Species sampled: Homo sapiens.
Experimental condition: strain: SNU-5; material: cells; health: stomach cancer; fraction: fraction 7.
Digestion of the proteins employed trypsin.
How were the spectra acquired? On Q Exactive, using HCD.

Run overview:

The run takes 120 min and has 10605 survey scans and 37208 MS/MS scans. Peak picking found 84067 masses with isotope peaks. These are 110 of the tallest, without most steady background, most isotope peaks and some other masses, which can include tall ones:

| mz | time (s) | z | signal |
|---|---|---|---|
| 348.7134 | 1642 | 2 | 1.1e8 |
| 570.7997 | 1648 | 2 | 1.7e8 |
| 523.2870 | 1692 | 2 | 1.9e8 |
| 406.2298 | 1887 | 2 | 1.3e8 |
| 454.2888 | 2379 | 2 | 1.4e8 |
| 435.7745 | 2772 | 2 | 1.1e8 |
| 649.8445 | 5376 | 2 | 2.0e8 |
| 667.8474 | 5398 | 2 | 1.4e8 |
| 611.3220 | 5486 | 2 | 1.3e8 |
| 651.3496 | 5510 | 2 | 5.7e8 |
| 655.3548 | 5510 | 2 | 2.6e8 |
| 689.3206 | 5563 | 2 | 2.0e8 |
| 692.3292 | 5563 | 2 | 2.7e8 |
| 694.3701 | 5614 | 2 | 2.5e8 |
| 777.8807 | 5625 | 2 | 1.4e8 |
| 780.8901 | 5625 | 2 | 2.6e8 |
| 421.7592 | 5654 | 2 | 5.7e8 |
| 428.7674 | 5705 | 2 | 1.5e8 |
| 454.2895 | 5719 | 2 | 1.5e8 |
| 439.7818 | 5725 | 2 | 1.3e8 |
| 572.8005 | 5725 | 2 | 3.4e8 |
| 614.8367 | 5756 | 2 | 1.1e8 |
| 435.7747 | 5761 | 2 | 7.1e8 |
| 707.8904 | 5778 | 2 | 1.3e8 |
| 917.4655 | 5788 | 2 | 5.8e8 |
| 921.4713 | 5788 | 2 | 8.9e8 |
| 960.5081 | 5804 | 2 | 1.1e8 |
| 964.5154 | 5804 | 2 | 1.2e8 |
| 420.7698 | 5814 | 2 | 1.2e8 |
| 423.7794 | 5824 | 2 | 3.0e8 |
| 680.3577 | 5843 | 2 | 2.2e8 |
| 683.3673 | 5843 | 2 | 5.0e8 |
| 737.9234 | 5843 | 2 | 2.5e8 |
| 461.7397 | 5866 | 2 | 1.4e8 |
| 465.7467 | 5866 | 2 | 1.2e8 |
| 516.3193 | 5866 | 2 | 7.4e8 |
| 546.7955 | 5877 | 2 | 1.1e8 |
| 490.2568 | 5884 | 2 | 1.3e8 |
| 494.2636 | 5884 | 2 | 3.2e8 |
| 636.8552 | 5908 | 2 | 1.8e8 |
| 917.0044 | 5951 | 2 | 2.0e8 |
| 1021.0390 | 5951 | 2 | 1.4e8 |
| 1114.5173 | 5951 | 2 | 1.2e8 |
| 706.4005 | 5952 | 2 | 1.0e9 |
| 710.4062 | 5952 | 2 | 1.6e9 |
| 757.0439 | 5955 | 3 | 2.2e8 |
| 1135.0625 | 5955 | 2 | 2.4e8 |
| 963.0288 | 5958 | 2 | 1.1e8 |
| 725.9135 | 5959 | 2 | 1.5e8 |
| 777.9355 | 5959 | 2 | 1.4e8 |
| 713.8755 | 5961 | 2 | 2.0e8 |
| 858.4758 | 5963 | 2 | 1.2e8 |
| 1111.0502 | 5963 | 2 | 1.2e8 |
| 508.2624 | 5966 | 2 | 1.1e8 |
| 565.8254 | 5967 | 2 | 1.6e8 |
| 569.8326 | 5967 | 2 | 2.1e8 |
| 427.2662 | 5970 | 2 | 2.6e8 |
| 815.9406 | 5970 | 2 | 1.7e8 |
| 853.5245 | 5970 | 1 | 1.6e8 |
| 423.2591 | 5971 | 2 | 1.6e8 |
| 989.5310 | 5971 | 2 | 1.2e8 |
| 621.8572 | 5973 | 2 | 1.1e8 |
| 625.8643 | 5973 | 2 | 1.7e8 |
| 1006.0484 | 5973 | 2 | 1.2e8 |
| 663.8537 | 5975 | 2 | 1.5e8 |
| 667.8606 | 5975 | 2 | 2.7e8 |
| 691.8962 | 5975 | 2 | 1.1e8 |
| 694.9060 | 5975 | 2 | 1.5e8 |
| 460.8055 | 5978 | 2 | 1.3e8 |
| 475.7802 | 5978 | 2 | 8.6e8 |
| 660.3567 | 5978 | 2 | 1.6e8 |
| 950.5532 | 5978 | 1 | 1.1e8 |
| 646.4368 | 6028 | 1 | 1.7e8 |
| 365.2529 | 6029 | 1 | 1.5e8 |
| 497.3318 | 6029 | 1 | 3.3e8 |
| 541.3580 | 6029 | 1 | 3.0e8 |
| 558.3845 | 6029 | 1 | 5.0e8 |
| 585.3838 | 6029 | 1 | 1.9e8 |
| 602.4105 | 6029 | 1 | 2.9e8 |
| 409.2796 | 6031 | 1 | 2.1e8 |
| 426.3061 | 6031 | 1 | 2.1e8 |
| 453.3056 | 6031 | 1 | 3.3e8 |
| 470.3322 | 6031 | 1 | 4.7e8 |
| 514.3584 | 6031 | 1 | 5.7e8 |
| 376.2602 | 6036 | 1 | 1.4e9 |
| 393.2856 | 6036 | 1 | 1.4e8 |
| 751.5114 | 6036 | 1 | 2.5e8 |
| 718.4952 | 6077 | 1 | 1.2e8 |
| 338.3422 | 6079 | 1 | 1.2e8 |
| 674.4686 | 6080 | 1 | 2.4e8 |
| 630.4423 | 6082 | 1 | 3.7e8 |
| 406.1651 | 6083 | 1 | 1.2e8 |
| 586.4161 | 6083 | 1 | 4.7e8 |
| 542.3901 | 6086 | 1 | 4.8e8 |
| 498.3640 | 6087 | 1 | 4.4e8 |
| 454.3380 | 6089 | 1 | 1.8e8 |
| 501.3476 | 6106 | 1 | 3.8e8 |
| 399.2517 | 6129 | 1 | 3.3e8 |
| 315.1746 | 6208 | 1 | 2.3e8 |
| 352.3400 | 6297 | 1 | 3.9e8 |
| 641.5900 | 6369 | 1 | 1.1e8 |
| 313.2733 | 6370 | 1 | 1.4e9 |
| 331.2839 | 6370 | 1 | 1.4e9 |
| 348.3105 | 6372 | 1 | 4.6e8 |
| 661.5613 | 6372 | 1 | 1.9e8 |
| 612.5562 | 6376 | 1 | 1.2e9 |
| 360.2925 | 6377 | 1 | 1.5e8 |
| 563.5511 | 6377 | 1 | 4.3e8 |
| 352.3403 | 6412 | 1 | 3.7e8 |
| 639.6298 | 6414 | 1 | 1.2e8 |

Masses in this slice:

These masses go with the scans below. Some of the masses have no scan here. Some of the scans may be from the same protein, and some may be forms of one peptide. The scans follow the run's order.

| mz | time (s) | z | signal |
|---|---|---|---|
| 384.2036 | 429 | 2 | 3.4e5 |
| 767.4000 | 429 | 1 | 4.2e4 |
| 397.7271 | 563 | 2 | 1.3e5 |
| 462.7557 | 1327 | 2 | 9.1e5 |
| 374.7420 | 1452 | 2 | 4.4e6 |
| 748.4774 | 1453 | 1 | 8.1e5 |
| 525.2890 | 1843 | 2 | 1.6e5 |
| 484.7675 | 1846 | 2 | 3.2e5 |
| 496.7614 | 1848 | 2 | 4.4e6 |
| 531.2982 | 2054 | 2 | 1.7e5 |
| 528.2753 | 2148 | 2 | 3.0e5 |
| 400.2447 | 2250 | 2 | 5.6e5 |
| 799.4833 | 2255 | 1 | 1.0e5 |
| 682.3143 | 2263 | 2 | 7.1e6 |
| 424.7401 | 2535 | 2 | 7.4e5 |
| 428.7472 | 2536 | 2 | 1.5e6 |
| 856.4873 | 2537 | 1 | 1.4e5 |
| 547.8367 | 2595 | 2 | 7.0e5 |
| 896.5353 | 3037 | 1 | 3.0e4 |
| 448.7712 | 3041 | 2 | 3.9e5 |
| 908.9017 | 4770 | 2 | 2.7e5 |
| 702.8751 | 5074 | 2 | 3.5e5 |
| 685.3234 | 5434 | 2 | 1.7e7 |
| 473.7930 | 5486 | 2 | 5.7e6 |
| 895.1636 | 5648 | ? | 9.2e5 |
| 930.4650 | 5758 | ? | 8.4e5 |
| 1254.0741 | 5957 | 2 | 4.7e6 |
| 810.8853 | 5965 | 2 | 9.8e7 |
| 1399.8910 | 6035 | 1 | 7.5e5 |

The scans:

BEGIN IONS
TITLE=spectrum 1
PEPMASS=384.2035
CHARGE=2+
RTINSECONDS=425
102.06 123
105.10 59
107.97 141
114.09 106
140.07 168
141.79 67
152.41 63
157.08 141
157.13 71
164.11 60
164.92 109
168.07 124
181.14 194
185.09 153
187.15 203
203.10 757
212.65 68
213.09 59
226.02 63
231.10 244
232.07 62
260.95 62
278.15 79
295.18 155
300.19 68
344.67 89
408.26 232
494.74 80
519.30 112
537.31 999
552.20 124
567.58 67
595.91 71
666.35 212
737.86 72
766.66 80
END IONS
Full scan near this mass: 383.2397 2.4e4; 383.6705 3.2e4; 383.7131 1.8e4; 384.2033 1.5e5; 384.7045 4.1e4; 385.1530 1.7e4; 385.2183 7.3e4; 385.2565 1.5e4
Proposed peptides:
  TEEAVGR[Label:13C(6)]: 99%
Protein: Serine/threonine-protein phosphatase 6 regulatory subunit 2 (PPP6R2, O75170)
Assignments:
m/z 181.14: y1
m/z 408.26: y4
m/z 537.31: y5
m/z 666.35: y6
m/z 231.10: b2
m/z 164.11: y1-NH3
m/z 519.30: y5-H2O
m/z 213.09: b2-H2O
m/z 203.10: a2
m/z 102.06: E immonium

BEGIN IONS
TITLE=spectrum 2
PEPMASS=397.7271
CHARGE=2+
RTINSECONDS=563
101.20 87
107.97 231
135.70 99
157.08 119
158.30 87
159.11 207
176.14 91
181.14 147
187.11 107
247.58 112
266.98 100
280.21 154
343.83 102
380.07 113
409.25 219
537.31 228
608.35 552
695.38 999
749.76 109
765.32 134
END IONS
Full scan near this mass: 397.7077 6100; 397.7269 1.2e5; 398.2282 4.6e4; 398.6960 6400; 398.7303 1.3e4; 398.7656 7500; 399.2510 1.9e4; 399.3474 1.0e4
Proposed peptides:
  VSAQEVR[Label:13C(6)]: 99%
Protein: Ezrin (EZR, P15311)
Assignments:
m/z 181.14: y1
m/z 280.21: y2
m/z 409.25: y3
m/z 537.31: y4
m/z 608.35: y5
m/z 695.38: y6
m/z 187.11: b2
m/z 159.11: a2

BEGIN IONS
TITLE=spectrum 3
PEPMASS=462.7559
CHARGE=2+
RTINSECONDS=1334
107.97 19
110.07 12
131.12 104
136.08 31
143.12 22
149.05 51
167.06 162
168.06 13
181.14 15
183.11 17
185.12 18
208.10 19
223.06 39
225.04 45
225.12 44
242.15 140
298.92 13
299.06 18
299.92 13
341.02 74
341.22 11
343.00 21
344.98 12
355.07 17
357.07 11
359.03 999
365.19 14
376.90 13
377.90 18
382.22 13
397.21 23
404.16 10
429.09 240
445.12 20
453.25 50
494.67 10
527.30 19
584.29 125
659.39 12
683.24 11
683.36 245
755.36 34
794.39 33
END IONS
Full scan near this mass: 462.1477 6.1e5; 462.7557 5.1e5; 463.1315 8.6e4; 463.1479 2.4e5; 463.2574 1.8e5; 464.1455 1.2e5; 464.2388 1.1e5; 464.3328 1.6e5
Proposed peptides:
  LQVMANSR[Label:13C(6)]: 99%
Protein: Lysine--tRNA ligase (KARS1, Q15046)
Assignments:
m/z 181.14: y1
m/z 382.22: y3
m/z 453.25: y4
m/z 584.29: y5
m/z 683.36: y6
m/z 242.15: b2
m/z 341.22: b3
m/z 365.19: y3-NH3
m/z 794.39: y7-NH3
m/z 397.21: y7-H2O^2
m/z 225.12: b2-NH3

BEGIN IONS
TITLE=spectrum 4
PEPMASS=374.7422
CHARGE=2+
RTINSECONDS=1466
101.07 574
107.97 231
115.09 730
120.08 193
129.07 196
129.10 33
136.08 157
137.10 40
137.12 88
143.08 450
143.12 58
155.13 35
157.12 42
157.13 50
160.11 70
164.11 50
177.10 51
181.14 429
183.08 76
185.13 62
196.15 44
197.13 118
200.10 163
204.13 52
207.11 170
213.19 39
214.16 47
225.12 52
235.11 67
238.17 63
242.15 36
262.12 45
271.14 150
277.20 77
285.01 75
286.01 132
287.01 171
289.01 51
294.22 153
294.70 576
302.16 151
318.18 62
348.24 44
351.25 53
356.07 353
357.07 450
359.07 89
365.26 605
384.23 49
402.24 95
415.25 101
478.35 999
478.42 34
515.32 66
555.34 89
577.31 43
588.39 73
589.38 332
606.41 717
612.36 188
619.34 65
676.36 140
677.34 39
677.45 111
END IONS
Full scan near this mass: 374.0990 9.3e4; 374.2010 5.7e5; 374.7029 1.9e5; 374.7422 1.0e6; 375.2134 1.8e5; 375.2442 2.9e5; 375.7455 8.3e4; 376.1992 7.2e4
Proposed peptides:
  AAQLAIR[Label:13C(6)]: 99%
Protein: Large ribosomal subunit protein eL32 (RPL32, P62910)
Assignments:
m/z 181.14: y1
m/z 294.22: y2
m/z 365.26: y3
m/z 478.35: y4
m/z 606.41: y5
m/z 143.08: b2
m/z 271.14: b3
m/z 384.23: b4
m/z 164.11: y1-NH3
m/z 277.20: y2-NH3
m/z 348.24: y3-NH3
m/z 589.38: y5-NH3
m/z 115.09: a2
m/z 157.13: internal-LA-CO
m/z 185.13: internal-LA
m/z 200.10: internal-AQ
m/z 214.16: internal-QL-CO
m/z 242.15: internal-QL
m/z 101.07: Q immonium

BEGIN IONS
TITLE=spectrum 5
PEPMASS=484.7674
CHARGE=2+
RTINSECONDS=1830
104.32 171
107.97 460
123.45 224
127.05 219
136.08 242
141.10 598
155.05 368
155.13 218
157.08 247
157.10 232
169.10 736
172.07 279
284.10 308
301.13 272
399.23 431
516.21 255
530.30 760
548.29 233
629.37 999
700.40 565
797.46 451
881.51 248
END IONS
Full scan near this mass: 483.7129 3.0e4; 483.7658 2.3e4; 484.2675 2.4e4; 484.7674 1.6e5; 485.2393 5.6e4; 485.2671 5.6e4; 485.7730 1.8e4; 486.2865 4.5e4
Proposed peptides:
  GNPAVSYVR[Label:13C(6)]: 99%
Protein: IgGFc-binding protein (FCGBP, Q9Y6R7)
Assignments:
m/z 530.30: y4
m/z 629.37: y5
m/z 700.40: y6
m/z 797.46: y7
m/z 399.23: y7^2
m/z 172.07: b2
m/z 155.05: b2-NH3
m/z 141.10: internal-PA-CO
m/z 169.10: internal-PA
m/z 136.08: Y immonium

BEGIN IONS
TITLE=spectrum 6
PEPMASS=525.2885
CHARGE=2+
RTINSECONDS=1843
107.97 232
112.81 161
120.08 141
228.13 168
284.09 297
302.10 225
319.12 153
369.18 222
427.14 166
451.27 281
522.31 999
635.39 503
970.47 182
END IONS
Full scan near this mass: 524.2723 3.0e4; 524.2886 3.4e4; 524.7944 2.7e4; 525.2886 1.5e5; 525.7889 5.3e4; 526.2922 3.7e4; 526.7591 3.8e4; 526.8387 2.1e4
Proposed peptides:
  EGDLIAAQAR[Label:13C(6)]: 90%
Protein: Prelamin-A/C (LMNA, P02545)
Assignments:
m/z 451.27: y4
m/z 522.31: y5
m/z 635.39: y6
m/z 302.10: b3
m/z 284.09: b3-H2O

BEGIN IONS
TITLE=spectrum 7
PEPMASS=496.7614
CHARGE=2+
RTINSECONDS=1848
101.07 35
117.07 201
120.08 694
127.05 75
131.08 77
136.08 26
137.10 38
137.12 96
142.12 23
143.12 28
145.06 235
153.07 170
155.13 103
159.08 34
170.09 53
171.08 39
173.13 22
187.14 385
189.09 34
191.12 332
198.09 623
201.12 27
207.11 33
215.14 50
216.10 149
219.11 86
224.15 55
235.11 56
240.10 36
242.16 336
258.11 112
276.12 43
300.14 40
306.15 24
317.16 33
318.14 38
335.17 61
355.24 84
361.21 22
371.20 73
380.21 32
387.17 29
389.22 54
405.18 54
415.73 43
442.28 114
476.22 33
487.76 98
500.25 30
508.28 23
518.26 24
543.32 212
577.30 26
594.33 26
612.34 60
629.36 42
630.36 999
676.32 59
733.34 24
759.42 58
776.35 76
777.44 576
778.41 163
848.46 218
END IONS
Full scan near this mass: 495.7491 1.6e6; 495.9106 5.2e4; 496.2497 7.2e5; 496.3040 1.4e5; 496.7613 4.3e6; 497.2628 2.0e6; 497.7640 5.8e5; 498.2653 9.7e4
Proposed peptides:
  GSAFSTSISK[Label:13C(6)15N(2)]: 99%
Protein: Phenylalanine--tRNA ligase alpha subunit (FARSA, Q9Y285)
Assignments:
m/z 155.13: y1
m/z 242.16: y2
m/z 355.24: y3
m/z 442.28: y4
m/z 543.32: y5
m/z 630.36: y6
m/z 389.22: y7^2
m/z 848.46: y8
m/z 145.06: b2
m/z 216.10: b3
m/z 137.12: y1-H2O
m/z 224.15: y2-H2O
m/z 612.34: y6-H2O
m/z 759.42: y7-H2O
m/z 380.21: y7-H2O^2
m/z 415.73: y8-H2O^2
m/z 127.05: b2-H2O
m/z 198.09: b3-H2O
m/z 117.07: a2
m/z 487.76: p-H2O^2
m/z 131.08: internal-SA-CO
m/z 159.08: internal-SA
m/z 171.08: internal-ST-H2O
m/z 173.13: internal-SI-CO
m/z 189.09: internal-ST
m/z 191.12: internal-AF-CO
m/z 201.12: internal-SI
m/z 207.11: internal-FS-CO
m/z 219.11: internal-AF
m/z 235.11: internal-FS
m/z 258.11: internal-STS-H2O
m/z 276.12: internal-STS
m/z 306.15: internal-SAF
m/z 120.08: F immonium

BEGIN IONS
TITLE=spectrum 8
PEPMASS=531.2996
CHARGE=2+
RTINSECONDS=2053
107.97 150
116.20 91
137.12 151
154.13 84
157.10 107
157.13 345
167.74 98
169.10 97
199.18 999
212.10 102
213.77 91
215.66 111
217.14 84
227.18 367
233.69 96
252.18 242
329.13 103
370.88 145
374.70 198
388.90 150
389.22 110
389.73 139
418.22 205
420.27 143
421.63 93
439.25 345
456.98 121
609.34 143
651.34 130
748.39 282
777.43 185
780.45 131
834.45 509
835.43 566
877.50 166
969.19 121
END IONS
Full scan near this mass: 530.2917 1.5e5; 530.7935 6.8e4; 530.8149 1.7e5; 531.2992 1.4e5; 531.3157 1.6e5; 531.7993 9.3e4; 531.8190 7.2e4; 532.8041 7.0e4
Proposed peptides:
  LLSPAC[Carbamidomethyl]PAPK[Label:13C(6)15N(2)]: 99%
Protein: Serine/threonine-protein phosphatase 6 regulatory subunit 2 (PPP6R2, O75170)
Assignments:
m/z 252.18: y2
m/z 420.27: y4
m/z 651.34: y6
m/z 748.39: y7
m/z 374.70: y7^2
m/z 835.43: y8
m/z 418.22: y8^2
m/z 227.18: b2
m/z 137.12: y1-H2O
m/z 199.18: a2
m/z 169.10: internal-PA
m/z 329.13: internal-PAC[Carbamidomethyl]

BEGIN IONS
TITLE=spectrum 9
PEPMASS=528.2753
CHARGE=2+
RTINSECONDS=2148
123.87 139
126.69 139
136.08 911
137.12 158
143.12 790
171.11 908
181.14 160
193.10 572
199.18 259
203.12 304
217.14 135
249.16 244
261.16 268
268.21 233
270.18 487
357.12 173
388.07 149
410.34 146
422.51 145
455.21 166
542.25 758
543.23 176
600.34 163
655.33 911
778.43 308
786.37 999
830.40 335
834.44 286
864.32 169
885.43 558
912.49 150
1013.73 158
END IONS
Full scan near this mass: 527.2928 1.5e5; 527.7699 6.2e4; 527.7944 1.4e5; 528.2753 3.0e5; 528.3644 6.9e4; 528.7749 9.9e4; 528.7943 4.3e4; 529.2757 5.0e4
Proposed peptides:
  AVVMISC[Carbamidomethyl]NR[Label:13C(6)]: 99%
Protein: Cation-dependent mannose-6-phosphate receptor (M6PR, P20645)
Assignments:
m/z 181.14: y1
m/z 455.21: y3
m/z 542.25: y4
m/z 655.33: y5
m/z 786.37: y6
m/z 885.43: y7
m/z 171.11: b2
m/z 270.18: b3
m/z 143.12: a2

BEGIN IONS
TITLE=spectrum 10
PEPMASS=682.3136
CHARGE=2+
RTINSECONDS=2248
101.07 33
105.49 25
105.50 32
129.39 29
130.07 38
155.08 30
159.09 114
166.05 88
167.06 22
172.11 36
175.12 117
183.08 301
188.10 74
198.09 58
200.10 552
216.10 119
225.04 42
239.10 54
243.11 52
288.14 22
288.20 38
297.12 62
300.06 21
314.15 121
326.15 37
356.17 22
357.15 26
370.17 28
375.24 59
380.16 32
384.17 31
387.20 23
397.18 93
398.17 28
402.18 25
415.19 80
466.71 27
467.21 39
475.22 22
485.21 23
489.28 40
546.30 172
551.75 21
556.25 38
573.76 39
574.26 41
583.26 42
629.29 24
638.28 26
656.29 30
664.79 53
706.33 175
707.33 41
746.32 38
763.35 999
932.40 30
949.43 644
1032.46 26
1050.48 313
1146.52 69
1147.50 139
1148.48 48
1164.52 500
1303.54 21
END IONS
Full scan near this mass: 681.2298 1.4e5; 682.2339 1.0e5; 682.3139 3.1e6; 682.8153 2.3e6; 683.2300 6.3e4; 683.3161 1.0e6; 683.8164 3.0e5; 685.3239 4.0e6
Proposed peptides:
  AQNTWGC[Carbamidomethyl]GNSLR: 99%
Protein: Prelamin-A/C (LMNA, P02545)
Assignments:
m/z 175.12: y1
m/z 288.20: y2
m/z 375.24: y3
m/z 489.28: y4
m/z 546.30: y5
m/z 706.33: y6
m/z 763.35: y7
m/z 949.43: y8
m/z 475.22: y8^2
m/z 1050.48: y9
m/z 1164.52: y10
m/z 200.10: b2
m/z 314.15: b3
m/z 415.19: b4
m/z 746.32: y7-NH3
m/z 932.40: y8-NH3
m/z 466.71: y8-NH3^2
m/z 1146.52: y10-H2O
m/z 1147.50: y10-NH3
m/z 573.76: y10-H2O^2
m/z 574.26: y10-NH3^2
m/z 638.28: y11-NH3^2
m/z 183.08: b2-NH3
m/z 297.12: b3-NH3
m/z 397.18: b4-H2O
m/z 398.17: b4-NH3
m/z 583.26: b5-H2O
m/z 172.11: a2
m/z 387.20: a4
m/z 188.10: internal-NT-CO
m/z 198.09: internal-NT-H2O
m/z 216.10: internal-NT
m/z 243.11: internal-QN
m/z 288.14: internal-TW
m/z 384.17: internal-NTW-H2O
m/z 402.18: internal-NTW
m/z 101.07: Q immonium
m/z 159.09: W immonium

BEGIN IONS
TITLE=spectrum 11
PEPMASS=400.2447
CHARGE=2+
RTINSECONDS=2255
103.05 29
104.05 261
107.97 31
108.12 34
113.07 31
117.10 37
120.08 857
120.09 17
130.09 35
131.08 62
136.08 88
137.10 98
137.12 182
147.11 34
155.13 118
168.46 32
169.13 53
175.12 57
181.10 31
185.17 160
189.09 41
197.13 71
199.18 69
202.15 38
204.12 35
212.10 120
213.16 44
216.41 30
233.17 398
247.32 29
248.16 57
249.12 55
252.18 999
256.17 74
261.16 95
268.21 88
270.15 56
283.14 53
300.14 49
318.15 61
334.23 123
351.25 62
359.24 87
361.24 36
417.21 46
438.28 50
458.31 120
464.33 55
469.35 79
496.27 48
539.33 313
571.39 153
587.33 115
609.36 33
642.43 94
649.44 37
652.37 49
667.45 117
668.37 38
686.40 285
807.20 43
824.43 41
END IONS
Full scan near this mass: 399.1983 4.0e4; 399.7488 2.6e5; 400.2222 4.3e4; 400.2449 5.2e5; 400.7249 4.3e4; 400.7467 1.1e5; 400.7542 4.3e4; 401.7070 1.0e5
Proposed peptides:
  IFTSVPK[Label:13C(6)15N(2)]: 99%
Protein: BolA-like protein 3 (BOLA3, Q53S33)
Assignments:
m/z 155.13: y1
m/z 252.18: y2
m/z 351.25: y3
m/z 438.28: y4
m/z 539.33: y5
m/z 686.40: y6
m/z 261.16: b2
m/z 137.12: y1-H2O
m/z 233.17: a2
m/z 169.13: internal-VP-CO
m/z 189.09: internal-TS
m/z 197.13: internal-VP
m/z 249.12: internal-FT
m/z 120.08: F immonium

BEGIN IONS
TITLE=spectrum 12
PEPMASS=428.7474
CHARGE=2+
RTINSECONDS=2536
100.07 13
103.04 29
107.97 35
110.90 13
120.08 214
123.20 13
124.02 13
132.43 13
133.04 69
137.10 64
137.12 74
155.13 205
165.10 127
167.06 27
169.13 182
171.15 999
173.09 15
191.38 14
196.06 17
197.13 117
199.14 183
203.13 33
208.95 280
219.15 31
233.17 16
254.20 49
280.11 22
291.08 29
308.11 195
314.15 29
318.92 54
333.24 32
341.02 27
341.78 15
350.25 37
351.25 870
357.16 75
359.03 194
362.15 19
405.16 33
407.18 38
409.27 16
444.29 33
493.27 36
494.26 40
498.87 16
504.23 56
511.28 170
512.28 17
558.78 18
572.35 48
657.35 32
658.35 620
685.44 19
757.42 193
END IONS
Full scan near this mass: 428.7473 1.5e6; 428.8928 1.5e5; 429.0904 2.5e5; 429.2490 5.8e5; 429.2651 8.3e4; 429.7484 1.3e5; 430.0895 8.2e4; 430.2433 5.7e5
Proposed peptides:
  VVFC[Carbamidomethyl]PVK[Label:13C(6)15N(2)]: 99%
Protein: SUMO-activating enzyme subunit 1 (SAE1, Q9UBE0)
Assignments:
m/z 155.13: y1
m/z 254.20: y2
m/z 351.25: y3
m/z 511.28: y4
m/z 658.35: y5
m/z 757.42: y6
m/z 199.14: b2
m/z 137.12: y1-H2O
m/z 333.24: y3-H2O
m/z 493.27: y4-H2O
m/z 494.26: y4-NH3
m/z 171.15: a2
m/z 169.13: internal-PV-CO
m/z 197.13: internal-PV
m/z 280.11: internal-FC[Carbamidomethyl]-CO
m/z 308.11: internal-FC[Carbamidomethyl]
m/z 357.16: internal-C[Carbamidomethyl]PV
m/z 405.16: internal-FC[Carbamidomethyl]P
m/z 407.18: internal-VFC[Carbamidomethyl]
m/z 504.23: internal-VFC[Carbamidomethyl]P
m/z 120.08: F immonium
m/z 133.04: C(cam) immonium

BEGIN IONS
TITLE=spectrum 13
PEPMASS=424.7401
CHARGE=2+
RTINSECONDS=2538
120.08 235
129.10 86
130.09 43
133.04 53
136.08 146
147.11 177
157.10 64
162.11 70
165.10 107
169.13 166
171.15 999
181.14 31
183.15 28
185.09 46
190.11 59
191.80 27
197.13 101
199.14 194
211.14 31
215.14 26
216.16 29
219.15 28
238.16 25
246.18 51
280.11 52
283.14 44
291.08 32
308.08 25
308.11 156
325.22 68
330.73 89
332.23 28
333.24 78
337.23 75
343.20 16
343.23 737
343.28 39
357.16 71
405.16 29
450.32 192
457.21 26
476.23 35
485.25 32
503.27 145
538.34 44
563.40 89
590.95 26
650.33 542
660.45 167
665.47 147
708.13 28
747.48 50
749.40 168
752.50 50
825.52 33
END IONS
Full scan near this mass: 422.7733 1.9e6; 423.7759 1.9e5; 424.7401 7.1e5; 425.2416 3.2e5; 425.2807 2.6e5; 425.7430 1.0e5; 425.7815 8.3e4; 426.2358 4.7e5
Compared with scan 12, this peptide measures about 8.01 Da lighter. The peaks in common include scan 12's b2. Shifted by that mass: scan 12's y1 to 147.11, y2 to 246.18, y3 to 343.23, y4 to 503.27, y5 to 650.33.
Proposed peptides:
  VVFC[Carbamidomethyl]PVK: 99%
Protein: SUMO-activating enzyme subunit 1 (SAE1, Q9UBE0)
Assignments:
m/z 147.11: y1
m/z 246.18: y2
m/z 343.23: y3
m/z 503.27: y4
m/z 650.33: y5
m/z 749.40: y6
m/z 199.14: b2
m/z 129.10: y1-H2O
m/z 130.09: y1-NH3
m/z 325.22: y3-H2O
m/z 485.25: y4-H2O
m/z 171.15: a2
m/z 169.13: internal-PV-CO
m/z 197.13: internal-PV
m/z 280.11: internal-FC[Carbamidomethyl]-CO
m/z 308.11: internal-FC[Carbamidomethyl]
m/z 357.16: internal-C[Carbamidomethyl]PV
m/z 405.16: internal-FC[Carbamidomethyl]P
m/z 120.08: F immonium
m/z 133.04: C(cam) immonium

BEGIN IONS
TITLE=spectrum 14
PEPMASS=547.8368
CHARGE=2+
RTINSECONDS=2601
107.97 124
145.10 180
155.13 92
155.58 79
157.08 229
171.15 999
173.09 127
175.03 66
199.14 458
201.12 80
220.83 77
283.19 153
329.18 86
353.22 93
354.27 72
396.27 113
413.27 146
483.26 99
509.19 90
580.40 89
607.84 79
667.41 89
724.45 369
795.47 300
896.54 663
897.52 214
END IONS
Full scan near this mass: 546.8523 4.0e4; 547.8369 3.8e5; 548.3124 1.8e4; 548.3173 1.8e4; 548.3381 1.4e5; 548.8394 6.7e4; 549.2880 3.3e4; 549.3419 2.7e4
Proposed peptides:
  VVTAGSAILQK[Label:13C(6)15N(2)]: 99%
Protein: Protein virilizer homolog (VIRMA, Q69YN4)
Assignments:
m/z 155.13: y1
m/z 283.19: y2
m/z 396.27: y3
m/z 580.40: y5
m/z 667.41: y6
m/z 724.45: y7
m/z 795.47: y8
m/z 896.54: y9
m/z 199.14: b2
m/z 353.22: b4-H2O
m/z 171.15: a2
m/z 145.10: internal-TA-CO
m/z 173.09: internal-TA
m/z 201.12: internal-VT
m/z 329.18: internal-VTAG

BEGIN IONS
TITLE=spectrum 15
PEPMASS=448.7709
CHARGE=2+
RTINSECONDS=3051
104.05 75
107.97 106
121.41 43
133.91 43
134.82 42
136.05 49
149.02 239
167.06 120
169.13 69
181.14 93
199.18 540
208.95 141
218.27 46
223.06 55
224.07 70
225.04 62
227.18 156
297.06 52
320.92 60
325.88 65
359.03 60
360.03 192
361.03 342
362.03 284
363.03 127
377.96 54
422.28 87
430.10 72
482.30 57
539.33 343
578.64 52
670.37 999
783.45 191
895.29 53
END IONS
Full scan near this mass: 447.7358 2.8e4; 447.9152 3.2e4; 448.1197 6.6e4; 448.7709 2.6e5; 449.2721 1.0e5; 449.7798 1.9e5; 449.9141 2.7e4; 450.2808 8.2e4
Proposed peptides:
  ILMGSTLR[Label:13C(6)]: 99%
Protein: cAMP-dependent protein kinase type I-alpha regulatory subunit (PRKAR1A, P10644) (or a close relative)
Assignments:
m/z 181.14: y1
m/z 482.30: y4
m/z 539.33: y5
m/z 670.37: y6
m/z 783.45: y7
m/z 227.18: b2
m/z 199.18: a2
m/z 104.05: M immonium

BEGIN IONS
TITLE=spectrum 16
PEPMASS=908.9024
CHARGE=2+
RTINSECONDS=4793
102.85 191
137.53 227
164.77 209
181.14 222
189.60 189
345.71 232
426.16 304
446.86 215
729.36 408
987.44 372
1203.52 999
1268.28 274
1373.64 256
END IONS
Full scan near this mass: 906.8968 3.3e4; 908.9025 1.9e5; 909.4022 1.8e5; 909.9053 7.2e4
Proposed peptides:
  EEAGGGISEEEAAQYDR[Label:13C(6)]: 90%
Protein: SUMO-activating enzyme subunit 1 (SAE1, Q9UBE0)
Assignments:
m/z 181.14: y1
m/z 729.36: y6
m/z 987.44: y8
m/z 1203.52: y10
m/z 1373.64: y12
m/z 426.16: b5-H2O

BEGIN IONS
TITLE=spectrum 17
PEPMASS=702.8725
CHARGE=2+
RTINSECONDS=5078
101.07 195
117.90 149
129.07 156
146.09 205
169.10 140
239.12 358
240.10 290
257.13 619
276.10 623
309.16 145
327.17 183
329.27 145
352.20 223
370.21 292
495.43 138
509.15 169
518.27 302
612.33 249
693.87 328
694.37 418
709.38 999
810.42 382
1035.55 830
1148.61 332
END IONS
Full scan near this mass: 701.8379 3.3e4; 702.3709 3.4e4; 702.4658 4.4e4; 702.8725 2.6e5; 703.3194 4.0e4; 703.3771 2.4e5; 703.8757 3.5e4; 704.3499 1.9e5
Proposed peptides:
  QQLPQTPPSC[Carbamidomethyl]LK[Label:13C(6)15N(2)]: 85%
Protein: pre-rRNA 2'-O-ribose RNA methyltransferase FTSJ3 (FTSJ3, Q8IY81)
Assignments:
m/z 612.33: y5
m/z 709.38: y6
m/z 810.42: y7
m/z 1035.55: y9
m/z 518.27: y9^2
m/z 1148.61: y10
m/z 257.13: b2
m/z 370.21: b3
m/z 239.12: b2-H2O
m/z 240.10: b2-NH3
m/z 352.20: b3-H2O
m/z 101.07: a1
m/z 693.87: p-H2O^2
m/z 694.37: p-NH3^2
m/z 309.16: internal-PQT-H2O
m/z 327.17: internal-PQT

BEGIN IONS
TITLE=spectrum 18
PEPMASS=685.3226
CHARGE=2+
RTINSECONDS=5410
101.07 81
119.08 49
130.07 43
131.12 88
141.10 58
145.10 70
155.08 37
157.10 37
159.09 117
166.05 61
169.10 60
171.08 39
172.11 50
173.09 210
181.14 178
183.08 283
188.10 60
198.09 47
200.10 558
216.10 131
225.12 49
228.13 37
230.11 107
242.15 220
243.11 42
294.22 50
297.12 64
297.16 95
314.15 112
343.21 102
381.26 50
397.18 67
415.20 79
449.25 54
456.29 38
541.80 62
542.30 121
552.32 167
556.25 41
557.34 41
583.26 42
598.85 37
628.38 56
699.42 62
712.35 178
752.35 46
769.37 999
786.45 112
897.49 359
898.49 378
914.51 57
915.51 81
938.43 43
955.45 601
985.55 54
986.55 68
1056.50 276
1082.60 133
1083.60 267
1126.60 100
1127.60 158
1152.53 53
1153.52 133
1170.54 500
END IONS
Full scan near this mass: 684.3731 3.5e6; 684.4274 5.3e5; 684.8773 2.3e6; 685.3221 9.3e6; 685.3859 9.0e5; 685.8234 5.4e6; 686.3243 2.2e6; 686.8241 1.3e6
Relative to scan 10, this peptide measures about 6.02 Da heavier. Recurring here: that scan's b2, b3 and b4. Moved by the same mass: that scan's y1 to 181.14, y2 to 294.22, y3 to 381.26, y5 to 552.32, y6 to 712.35.
Proposed peptides:
  AQNTWGC[Carbamidomethyl]GNSLR[Label:13C(6)]: 99%
Protein: Prelamin-A/C (LMNA, P02545)
Assignments:
m/z 181.14: y1
m/z 294.22: y2
m/z 381.26: y3
m/z 552.32: y5
m/z 712.35: y6
m/z 769.37: y7
m/z 955.45: y8
m/z 1056.50: y9
m/z 1170.54: y10
m/z 200.10: b2
m/z 314.15: b3
m/z 415.20: b4
m/z 752.35: y7-NH3
m/z 938.43: y8-NH3
m/z 1152.53: y10-H2O
m/z 1153.52: y10-NH3
m/z 183.08: b2-NH3
m/z 297.12: b3-NH3
m/z 397.18: b4-H2O
m/z 583.26: b5-H2O
m/z 172.11: a2
m/z 188.10: internal-NT-CO
m/z 198.09: internal-NT-H2O
m/z 216.10: internal-NT
m/z 243.11: internal-QN
m/z 101.07: Q immonium
m/z 159.09: W immonium

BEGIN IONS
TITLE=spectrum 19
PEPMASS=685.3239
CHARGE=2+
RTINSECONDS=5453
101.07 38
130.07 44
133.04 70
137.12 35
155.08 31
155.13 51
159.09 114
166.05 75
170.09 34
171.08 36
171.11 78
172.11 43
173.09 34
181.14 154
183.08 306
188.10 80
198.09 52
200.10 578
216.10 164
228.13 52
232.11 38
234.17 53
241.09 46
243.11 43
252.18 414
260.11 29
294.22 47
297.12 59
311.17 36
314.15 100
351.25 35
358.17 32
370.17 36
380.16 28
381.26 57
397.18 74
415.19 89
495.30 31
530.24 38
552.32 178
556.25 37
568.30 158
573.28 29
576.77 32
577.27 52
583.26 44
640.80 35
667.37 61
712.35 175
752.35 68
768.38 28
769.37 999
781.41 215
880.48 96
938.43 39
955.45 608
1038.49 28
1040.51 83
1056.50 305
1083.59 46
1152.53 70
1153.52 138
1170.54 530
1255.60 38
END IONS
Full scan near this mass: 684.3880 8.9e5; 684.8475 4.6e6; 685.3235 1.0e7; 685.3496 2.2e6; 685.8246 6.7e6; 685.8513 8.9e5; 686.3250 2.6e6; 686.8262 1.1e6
Same precursor as scan 18. The peaks in common include scan 18's y2, y3, y5, y6, y7, y8, y9 and y10.
Proposed peptides:
  AQNTWGC[Carbamidomethyl]GNSLR[Label:13C(6)]: 99%
Protein: Prelamin-A/C (LMNA, P02545)
Assignments:
m/z 181.14: y1
m/z 294.22: y2
m/z 381.26: y3
m/z 495.30: y4
m/z 552.32: y5
m/z 712.35: y6
m/z 769.37: y7
m/z 955.45: y8
m/z 1056.50: y9
m/z 1170.54: y10
m/z 200.10: b2
m/z 314.15: b3
m/z 415.19: b4
m/z 752.35: y7-NH3
m/z 938.43: y8-NH3
m/z 1038.49: y9-H2O
m/z 1152.53: y10-H2O
m/z 1153.52: y10-NH3
m/z 576.77: y10-H2O^2
m/z 577.27: y10-NH3^2
m/z 640.80: y11-H2O^2
m/z 183.08: b2-NH3
m/z 297.12: b3-NH3
m/z 397.18: b4-H2O
m/z 583.26: b5-H2O
m/z 172.11: a2
m/z 188.10: internal-NT-CO
m/z 198.09: internal-NT-H2O
m/z 216.10: internal-NT
m/z 243.11: internal-QN
m/z 101.07: Q immonium
m/z 133.04: C(cam) immonium
m/z 159.09: W immonium

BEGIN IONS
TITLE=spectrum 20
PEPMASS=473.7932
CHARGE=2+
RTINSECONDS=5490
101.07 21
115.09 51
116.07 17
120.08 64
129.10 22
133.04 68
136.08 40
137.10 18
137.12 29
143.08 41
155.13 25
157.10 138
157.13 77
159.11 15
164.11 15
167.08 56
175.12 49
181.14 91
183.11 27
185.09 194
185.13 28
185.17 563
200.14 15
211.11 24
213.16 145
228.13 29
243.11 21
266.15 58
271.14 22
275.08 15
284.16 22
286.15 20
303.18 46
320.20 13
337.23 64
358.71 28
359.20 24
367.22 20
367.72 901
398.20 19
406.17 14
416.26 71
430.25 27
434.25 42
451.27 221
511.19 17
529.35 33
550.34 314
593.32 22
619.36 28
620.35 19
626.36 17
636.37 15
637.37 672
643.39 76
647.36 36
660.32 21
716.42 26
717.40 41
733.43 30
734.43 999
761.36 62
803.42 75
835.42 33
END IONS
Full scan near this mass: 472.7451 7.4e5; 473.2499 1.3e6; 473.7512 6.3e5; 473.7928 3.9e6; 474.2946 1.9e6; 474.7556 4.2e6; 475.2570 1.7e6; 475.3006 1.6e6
Proposed peptides:
  LVPSVNGVR[Label:13C(6)]: 99%
Protein: C-1-tetrahydrofolate synthase, cytoplasmic (MTHFD1, P11586)
Assignments:
m/z 181.14: y1
m/z 337.23: y3
m/z 451.27: y4
m/z 550.34: y5
m/z 637.37: y6
m/z 734.43: y7
m/z 367.72: y7^2
m/z 213.16: b2
m/z 164.11: y1-NH3
m/z 320.20: y3-NH3
m/z 434.25: y4-NH3
m/z 619.36: y6-H2O
m/z 620.35: y6-NH3
m/z 716.42: y7-H2O
m/z 717.40: y7-NH3
m/z 358.71: y7-H2O^2
m/z 359.20: y7-NH3^2
m/z 185.17: a2
m/z 129.10: internal-GV-CO
m/z 157.10: internal-GV
m/z 167.08: internal-PS-H2O
m/z 185.09: internal-PS
m/z 266.15: internal-VPS-H2O
m/z 271.14: internal-VNG
m/z 284.16: internal-VPS
m/z 398.20: internal-PSVN

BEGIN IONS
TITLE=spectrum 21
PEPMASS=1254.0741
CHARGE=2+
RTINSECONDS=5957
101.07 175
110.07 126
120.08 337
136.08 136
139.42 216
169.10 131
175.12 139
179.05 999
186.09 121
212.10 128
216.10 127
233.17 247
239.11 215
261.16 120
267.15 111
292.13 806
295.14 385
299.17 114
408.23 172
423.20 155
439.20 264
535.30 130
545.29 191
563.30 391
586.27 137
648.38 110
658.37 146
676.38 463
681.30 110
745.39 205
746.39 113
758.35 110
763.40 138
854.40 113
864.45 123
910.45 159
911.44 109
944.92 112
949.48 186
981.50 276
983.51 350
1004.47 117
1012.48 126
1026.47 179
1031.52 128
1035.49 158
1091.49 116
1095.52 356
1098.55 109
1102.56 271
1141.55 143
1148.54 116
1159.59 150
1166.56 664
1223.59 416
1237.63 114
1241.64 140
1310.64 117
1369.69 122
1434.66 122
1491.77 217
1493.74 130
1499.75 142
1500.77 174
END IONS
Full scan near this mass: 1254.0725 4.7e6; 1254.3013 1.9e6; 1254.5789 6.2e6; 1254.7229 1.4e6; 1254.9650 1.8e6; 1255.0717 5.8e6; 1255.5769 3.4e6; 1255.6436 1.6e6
Proposed peptides:
  HTGPGILSM[Oxidation]ANAGPNTNGSQFFIC[Carbamidomethyl]: 99%
Protein: Peptidyl-prolyl cis-trans isomerase A (PPIA, P62937)
Assignments:
m/z 179.05: y1
m/z 292.13: y2
m/z 439.20: y3
m/z 586.27: y4
m/z 239.11: b2
m/z 563.30: b6
m/z 676.38: b7
m/z 763.40: b8
m/z 910.45: b9
m/z 981.50: b10
m/z 1095.52: b11
m/z 1166.56: b12
m/z 1223.59: b13
m/z 1434.66: b15
m/z 545.29: b6-H2O
m/z 658.37: b7-H2O
m/z 745.39: b8-H2O
m/z 1102.56: b12-CH4SO
m/z 1148.54: b12-H2O
m/z 1159.59: b13-CH4SO
m/z 1026.47: b21-NH3^2
m/z 535.30: a6
m/z 186.09: internal-AN
m/z 212.10: internal-PN
m/z 216.10: internal-NT
m/z 233.17: internal-FI-CO
m/z 261.16: internal-FI
m/z 267.15: internal-FF-CO
m/z 295.14: internal-FF
m/z 408.23: internal-FFI
m/z 423.20: internal-QFF
m/z 101.07: Q immonium
m/z 110.07: H immonium
m/z 120.08: F immonium

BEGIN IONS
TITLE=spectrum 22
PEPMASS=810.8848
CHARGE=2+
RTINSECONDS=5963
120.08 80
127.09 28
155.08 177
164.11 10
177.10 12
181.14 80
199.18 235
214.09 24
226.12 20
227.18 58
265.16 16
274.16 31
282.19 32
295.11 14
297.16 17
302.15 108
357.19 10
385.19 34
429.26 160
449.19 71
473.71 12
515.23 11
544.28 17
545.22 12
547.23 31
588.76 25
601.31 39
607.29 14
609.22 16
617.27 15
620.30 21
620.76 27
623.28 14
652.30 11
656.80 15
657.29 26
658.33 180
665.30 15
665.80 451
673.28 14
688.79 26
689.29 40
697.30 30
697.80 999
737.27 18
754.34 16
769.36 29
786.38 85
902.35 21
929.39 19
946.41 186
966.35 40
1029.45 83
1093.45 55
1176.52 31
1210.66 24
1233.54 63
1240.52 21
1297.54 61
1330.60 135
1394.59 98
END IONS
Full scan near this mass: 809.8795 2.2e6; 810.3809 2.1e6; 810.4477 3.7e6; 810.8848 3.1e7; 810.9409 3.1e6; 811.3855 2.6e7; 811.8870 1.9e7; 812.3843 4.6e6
Proposed peptides:
  IIPGFM[Oxidation]C[Carbamidomethyl]QGGDFTR[Label:13C(6)]: 99%
Protein: Peptidyl-prolyl cis-trans isomerase A (PPIA, P62937) (or a close relative)
Assignments:
m/z 181.14: y1
m/z 282.19: y2
m/z 429.26: y3
m/z 544.28: y4
m/z 601.31: y5
m/z 658.33: y6
m/z 786.38: y7
m/z 946.41: y8
m/z 473.71: y8^2
m/z 1093.45: y9
m/z 547.23: y9^2
m/z 1240.52: y10
m/z 620.76: y10^2
m/z 1297.54: y11
m/z 1394.59: y12
m/z 697.80: y12^2
m/z 754.34: y13^2
m/z 227.18: b2
m/z 164.11: y1-NH3
m/z 265.16: y2-NH3
m/z 769.36: y7-NH3
m/z 929.39: y8-NH3
m/z 1029.45: y9-CH4SO
m/z 515.23: y9-CH4SO^2
m/z 1176.52: y10-CH4SO
m/z 588.76: y10-CH4SO^2
m/z 1233.54: y11-CH4SO
m/z 1330.60: y12-CH4SO
m/z 665.80: y12-CH4SO^2
m/z 688.79: y12-H2O^2
m/z 689.29: y12-NH3^2
m/z 199.18: a2
m/z 127.09: internal-PG-CO
m/z 155.08: internal-PG
m/z 295.11: internal-FM[Oxidation]
m/z 302.15: internal-PGF
m/z 449.19: internal-PGFM[Oxidation]
m/z 609.22: internal-PGFM[Oxidation]C[Carbamidomethyl]
m/z 737.27: internal-PGFM[Oxidation]C[Carbamidomethyl]Q
m/z 120.08: F immonium

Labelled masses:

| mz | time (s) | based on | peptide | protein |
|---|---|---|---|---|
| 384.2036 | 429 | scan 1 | TEEAVGR[Label:13C(6)] | PPP6R2 |
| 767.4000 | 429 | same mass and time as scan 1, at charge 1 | TEEAVGR[Label:13C(6)] | PPP6R2 |
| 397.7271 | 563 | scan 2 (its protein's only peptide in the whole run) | VSAQEVR[Label:13C(6)] | EZR (rests on one peptide) |
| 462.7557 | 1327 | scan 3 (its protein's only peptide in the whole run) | LQVMANSR[Label:13C(6)] | KARS1 (rests on one peptide) |
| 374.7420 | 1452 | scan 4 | AAQLAIR[Label:13C(6)] | RPL32 |
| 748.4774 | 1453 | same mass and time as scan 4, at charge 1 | AAQLAIR[Label:13C(6)] | RPL32 |
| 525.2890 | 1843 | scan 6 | EGDLIAAQAR[Label:13C(6)] | LMNA |
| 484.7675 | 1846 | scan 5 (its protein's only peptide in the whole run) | GNPAVSYVR[Label:13C(6)] | FCGBP (rests on one peptide) |
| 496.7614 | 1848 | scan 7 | GSAFSTSISK[Label:13C(6)15N(2)] | FARSA |
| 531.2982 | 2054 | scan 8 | LLSPAC[Carbamidomethyl]PAPK[Label:13C(6)15N(2)] | PPP6R2 |
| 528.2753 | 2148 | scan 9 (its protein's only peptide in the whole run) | AVVMISC[Carbamidomethyl]NR[Label:13C(6)] | M6PR (rests on one peptide) |
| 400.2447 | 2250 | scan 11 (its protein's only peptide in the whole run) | IFTSVPK[Label:13C(6)15N(2)] | BOLA3 (rests on one peptide) |
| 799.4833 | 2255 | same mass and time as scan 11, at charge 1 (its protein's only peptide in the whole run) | IFTSVPK[Label:13C(6)15N(2)] | BOLA3 (rests on one peptide) |
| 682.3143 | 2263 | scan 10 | AQNTWGC[Carbamidomethyl]GNSLR | LMNA |
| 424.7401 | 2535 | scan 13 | VVFC[Carbamidomethyl]PVK | SAE1 |
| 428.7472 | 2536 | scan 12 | VVFC[Carbamidomethyl]PVK[Label:13C(6)15N(2)] | SAE1 |
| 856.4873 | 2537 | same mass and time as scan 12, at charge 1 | VVFC[Carbamidomethyl]PVK[Label:13C(6)15N(2)] | SAE1 |
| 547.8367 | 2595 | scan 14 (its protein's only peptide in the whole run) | VVTAGSAILQK[Label:13C(6)15N(2)] | VIRMA (rests on one peptide) |
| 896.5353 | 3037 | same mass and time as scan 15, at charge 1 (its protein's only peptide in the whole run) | ILMGSTLR[Label:13C(6)] | PRKAR1A (or a close relative) (rests on one peptide) |
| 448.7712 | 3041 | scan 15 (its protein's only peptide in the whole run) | ILMGSTLR[Label:13C(6)] | PRKAR1A (or a close relative) (rests on one peptide) |
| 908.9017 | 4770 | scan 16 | EEAGGGISEEEAAQYDR[Label:13C(6)] | SAE1 |
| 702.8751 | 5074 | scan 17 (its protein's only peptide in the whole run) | QQLPQTPPSC[Carbamidomethyl]LK[Label:13C(6)15N(2)] | FTSJ3 (rests on one peptide) |
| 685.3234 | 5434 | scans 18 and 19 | AQNTWGC[Carbamidomethyl]GNSLR[Label:13C(6)] | LMNA |
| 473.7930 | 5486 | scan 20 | LVPSVNGVR[Label:13C(6)] | MTHFD1 |
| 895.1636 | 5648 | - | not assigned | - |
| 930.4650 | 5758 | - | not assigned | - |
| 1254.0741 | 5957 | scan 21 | HTGPGILSM[Oxidation]ANAGPNTNGSQFFIC[Carbamidomethyl] | PPIA |
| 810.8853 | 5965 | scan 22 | IIPGFM[Oxidation]C[Carbamidomethyl]QGGDFTR[Label:13C(6)] | PPIA (or a close relative) |
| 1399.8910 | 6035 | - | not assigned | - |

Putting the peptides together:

- Scans 1 and 8: 2 peptides of Serine/threonine-protein phosphatase 6 regulatory subunit 2 (PPP6R2, O75170). These scans cover residues 861-867 and 875-884 of its 966 residues.
- Scans 6, 10, 18 and 19: 2 peptides of Prelamin-A/C (LMNA, P02545). These scans cover residues 124-133 and 516-527 of its 664 residues.
- Scans 12, 13 and 16: 2 peptides of SUMO-activating enzyme subunit 1 (SAE1, Q9UBE0). These scans cover residues 5-21 and 211-217 of its 346 residues.
- Scans 21 and 22: 2 peptides of Peptidyl-prolyl cis-trans isomerase A (PPIA, P62937). These scans cover residues 56-69 and 92-115 of its 165 residues. 1 of the peptides could also come from a close relative.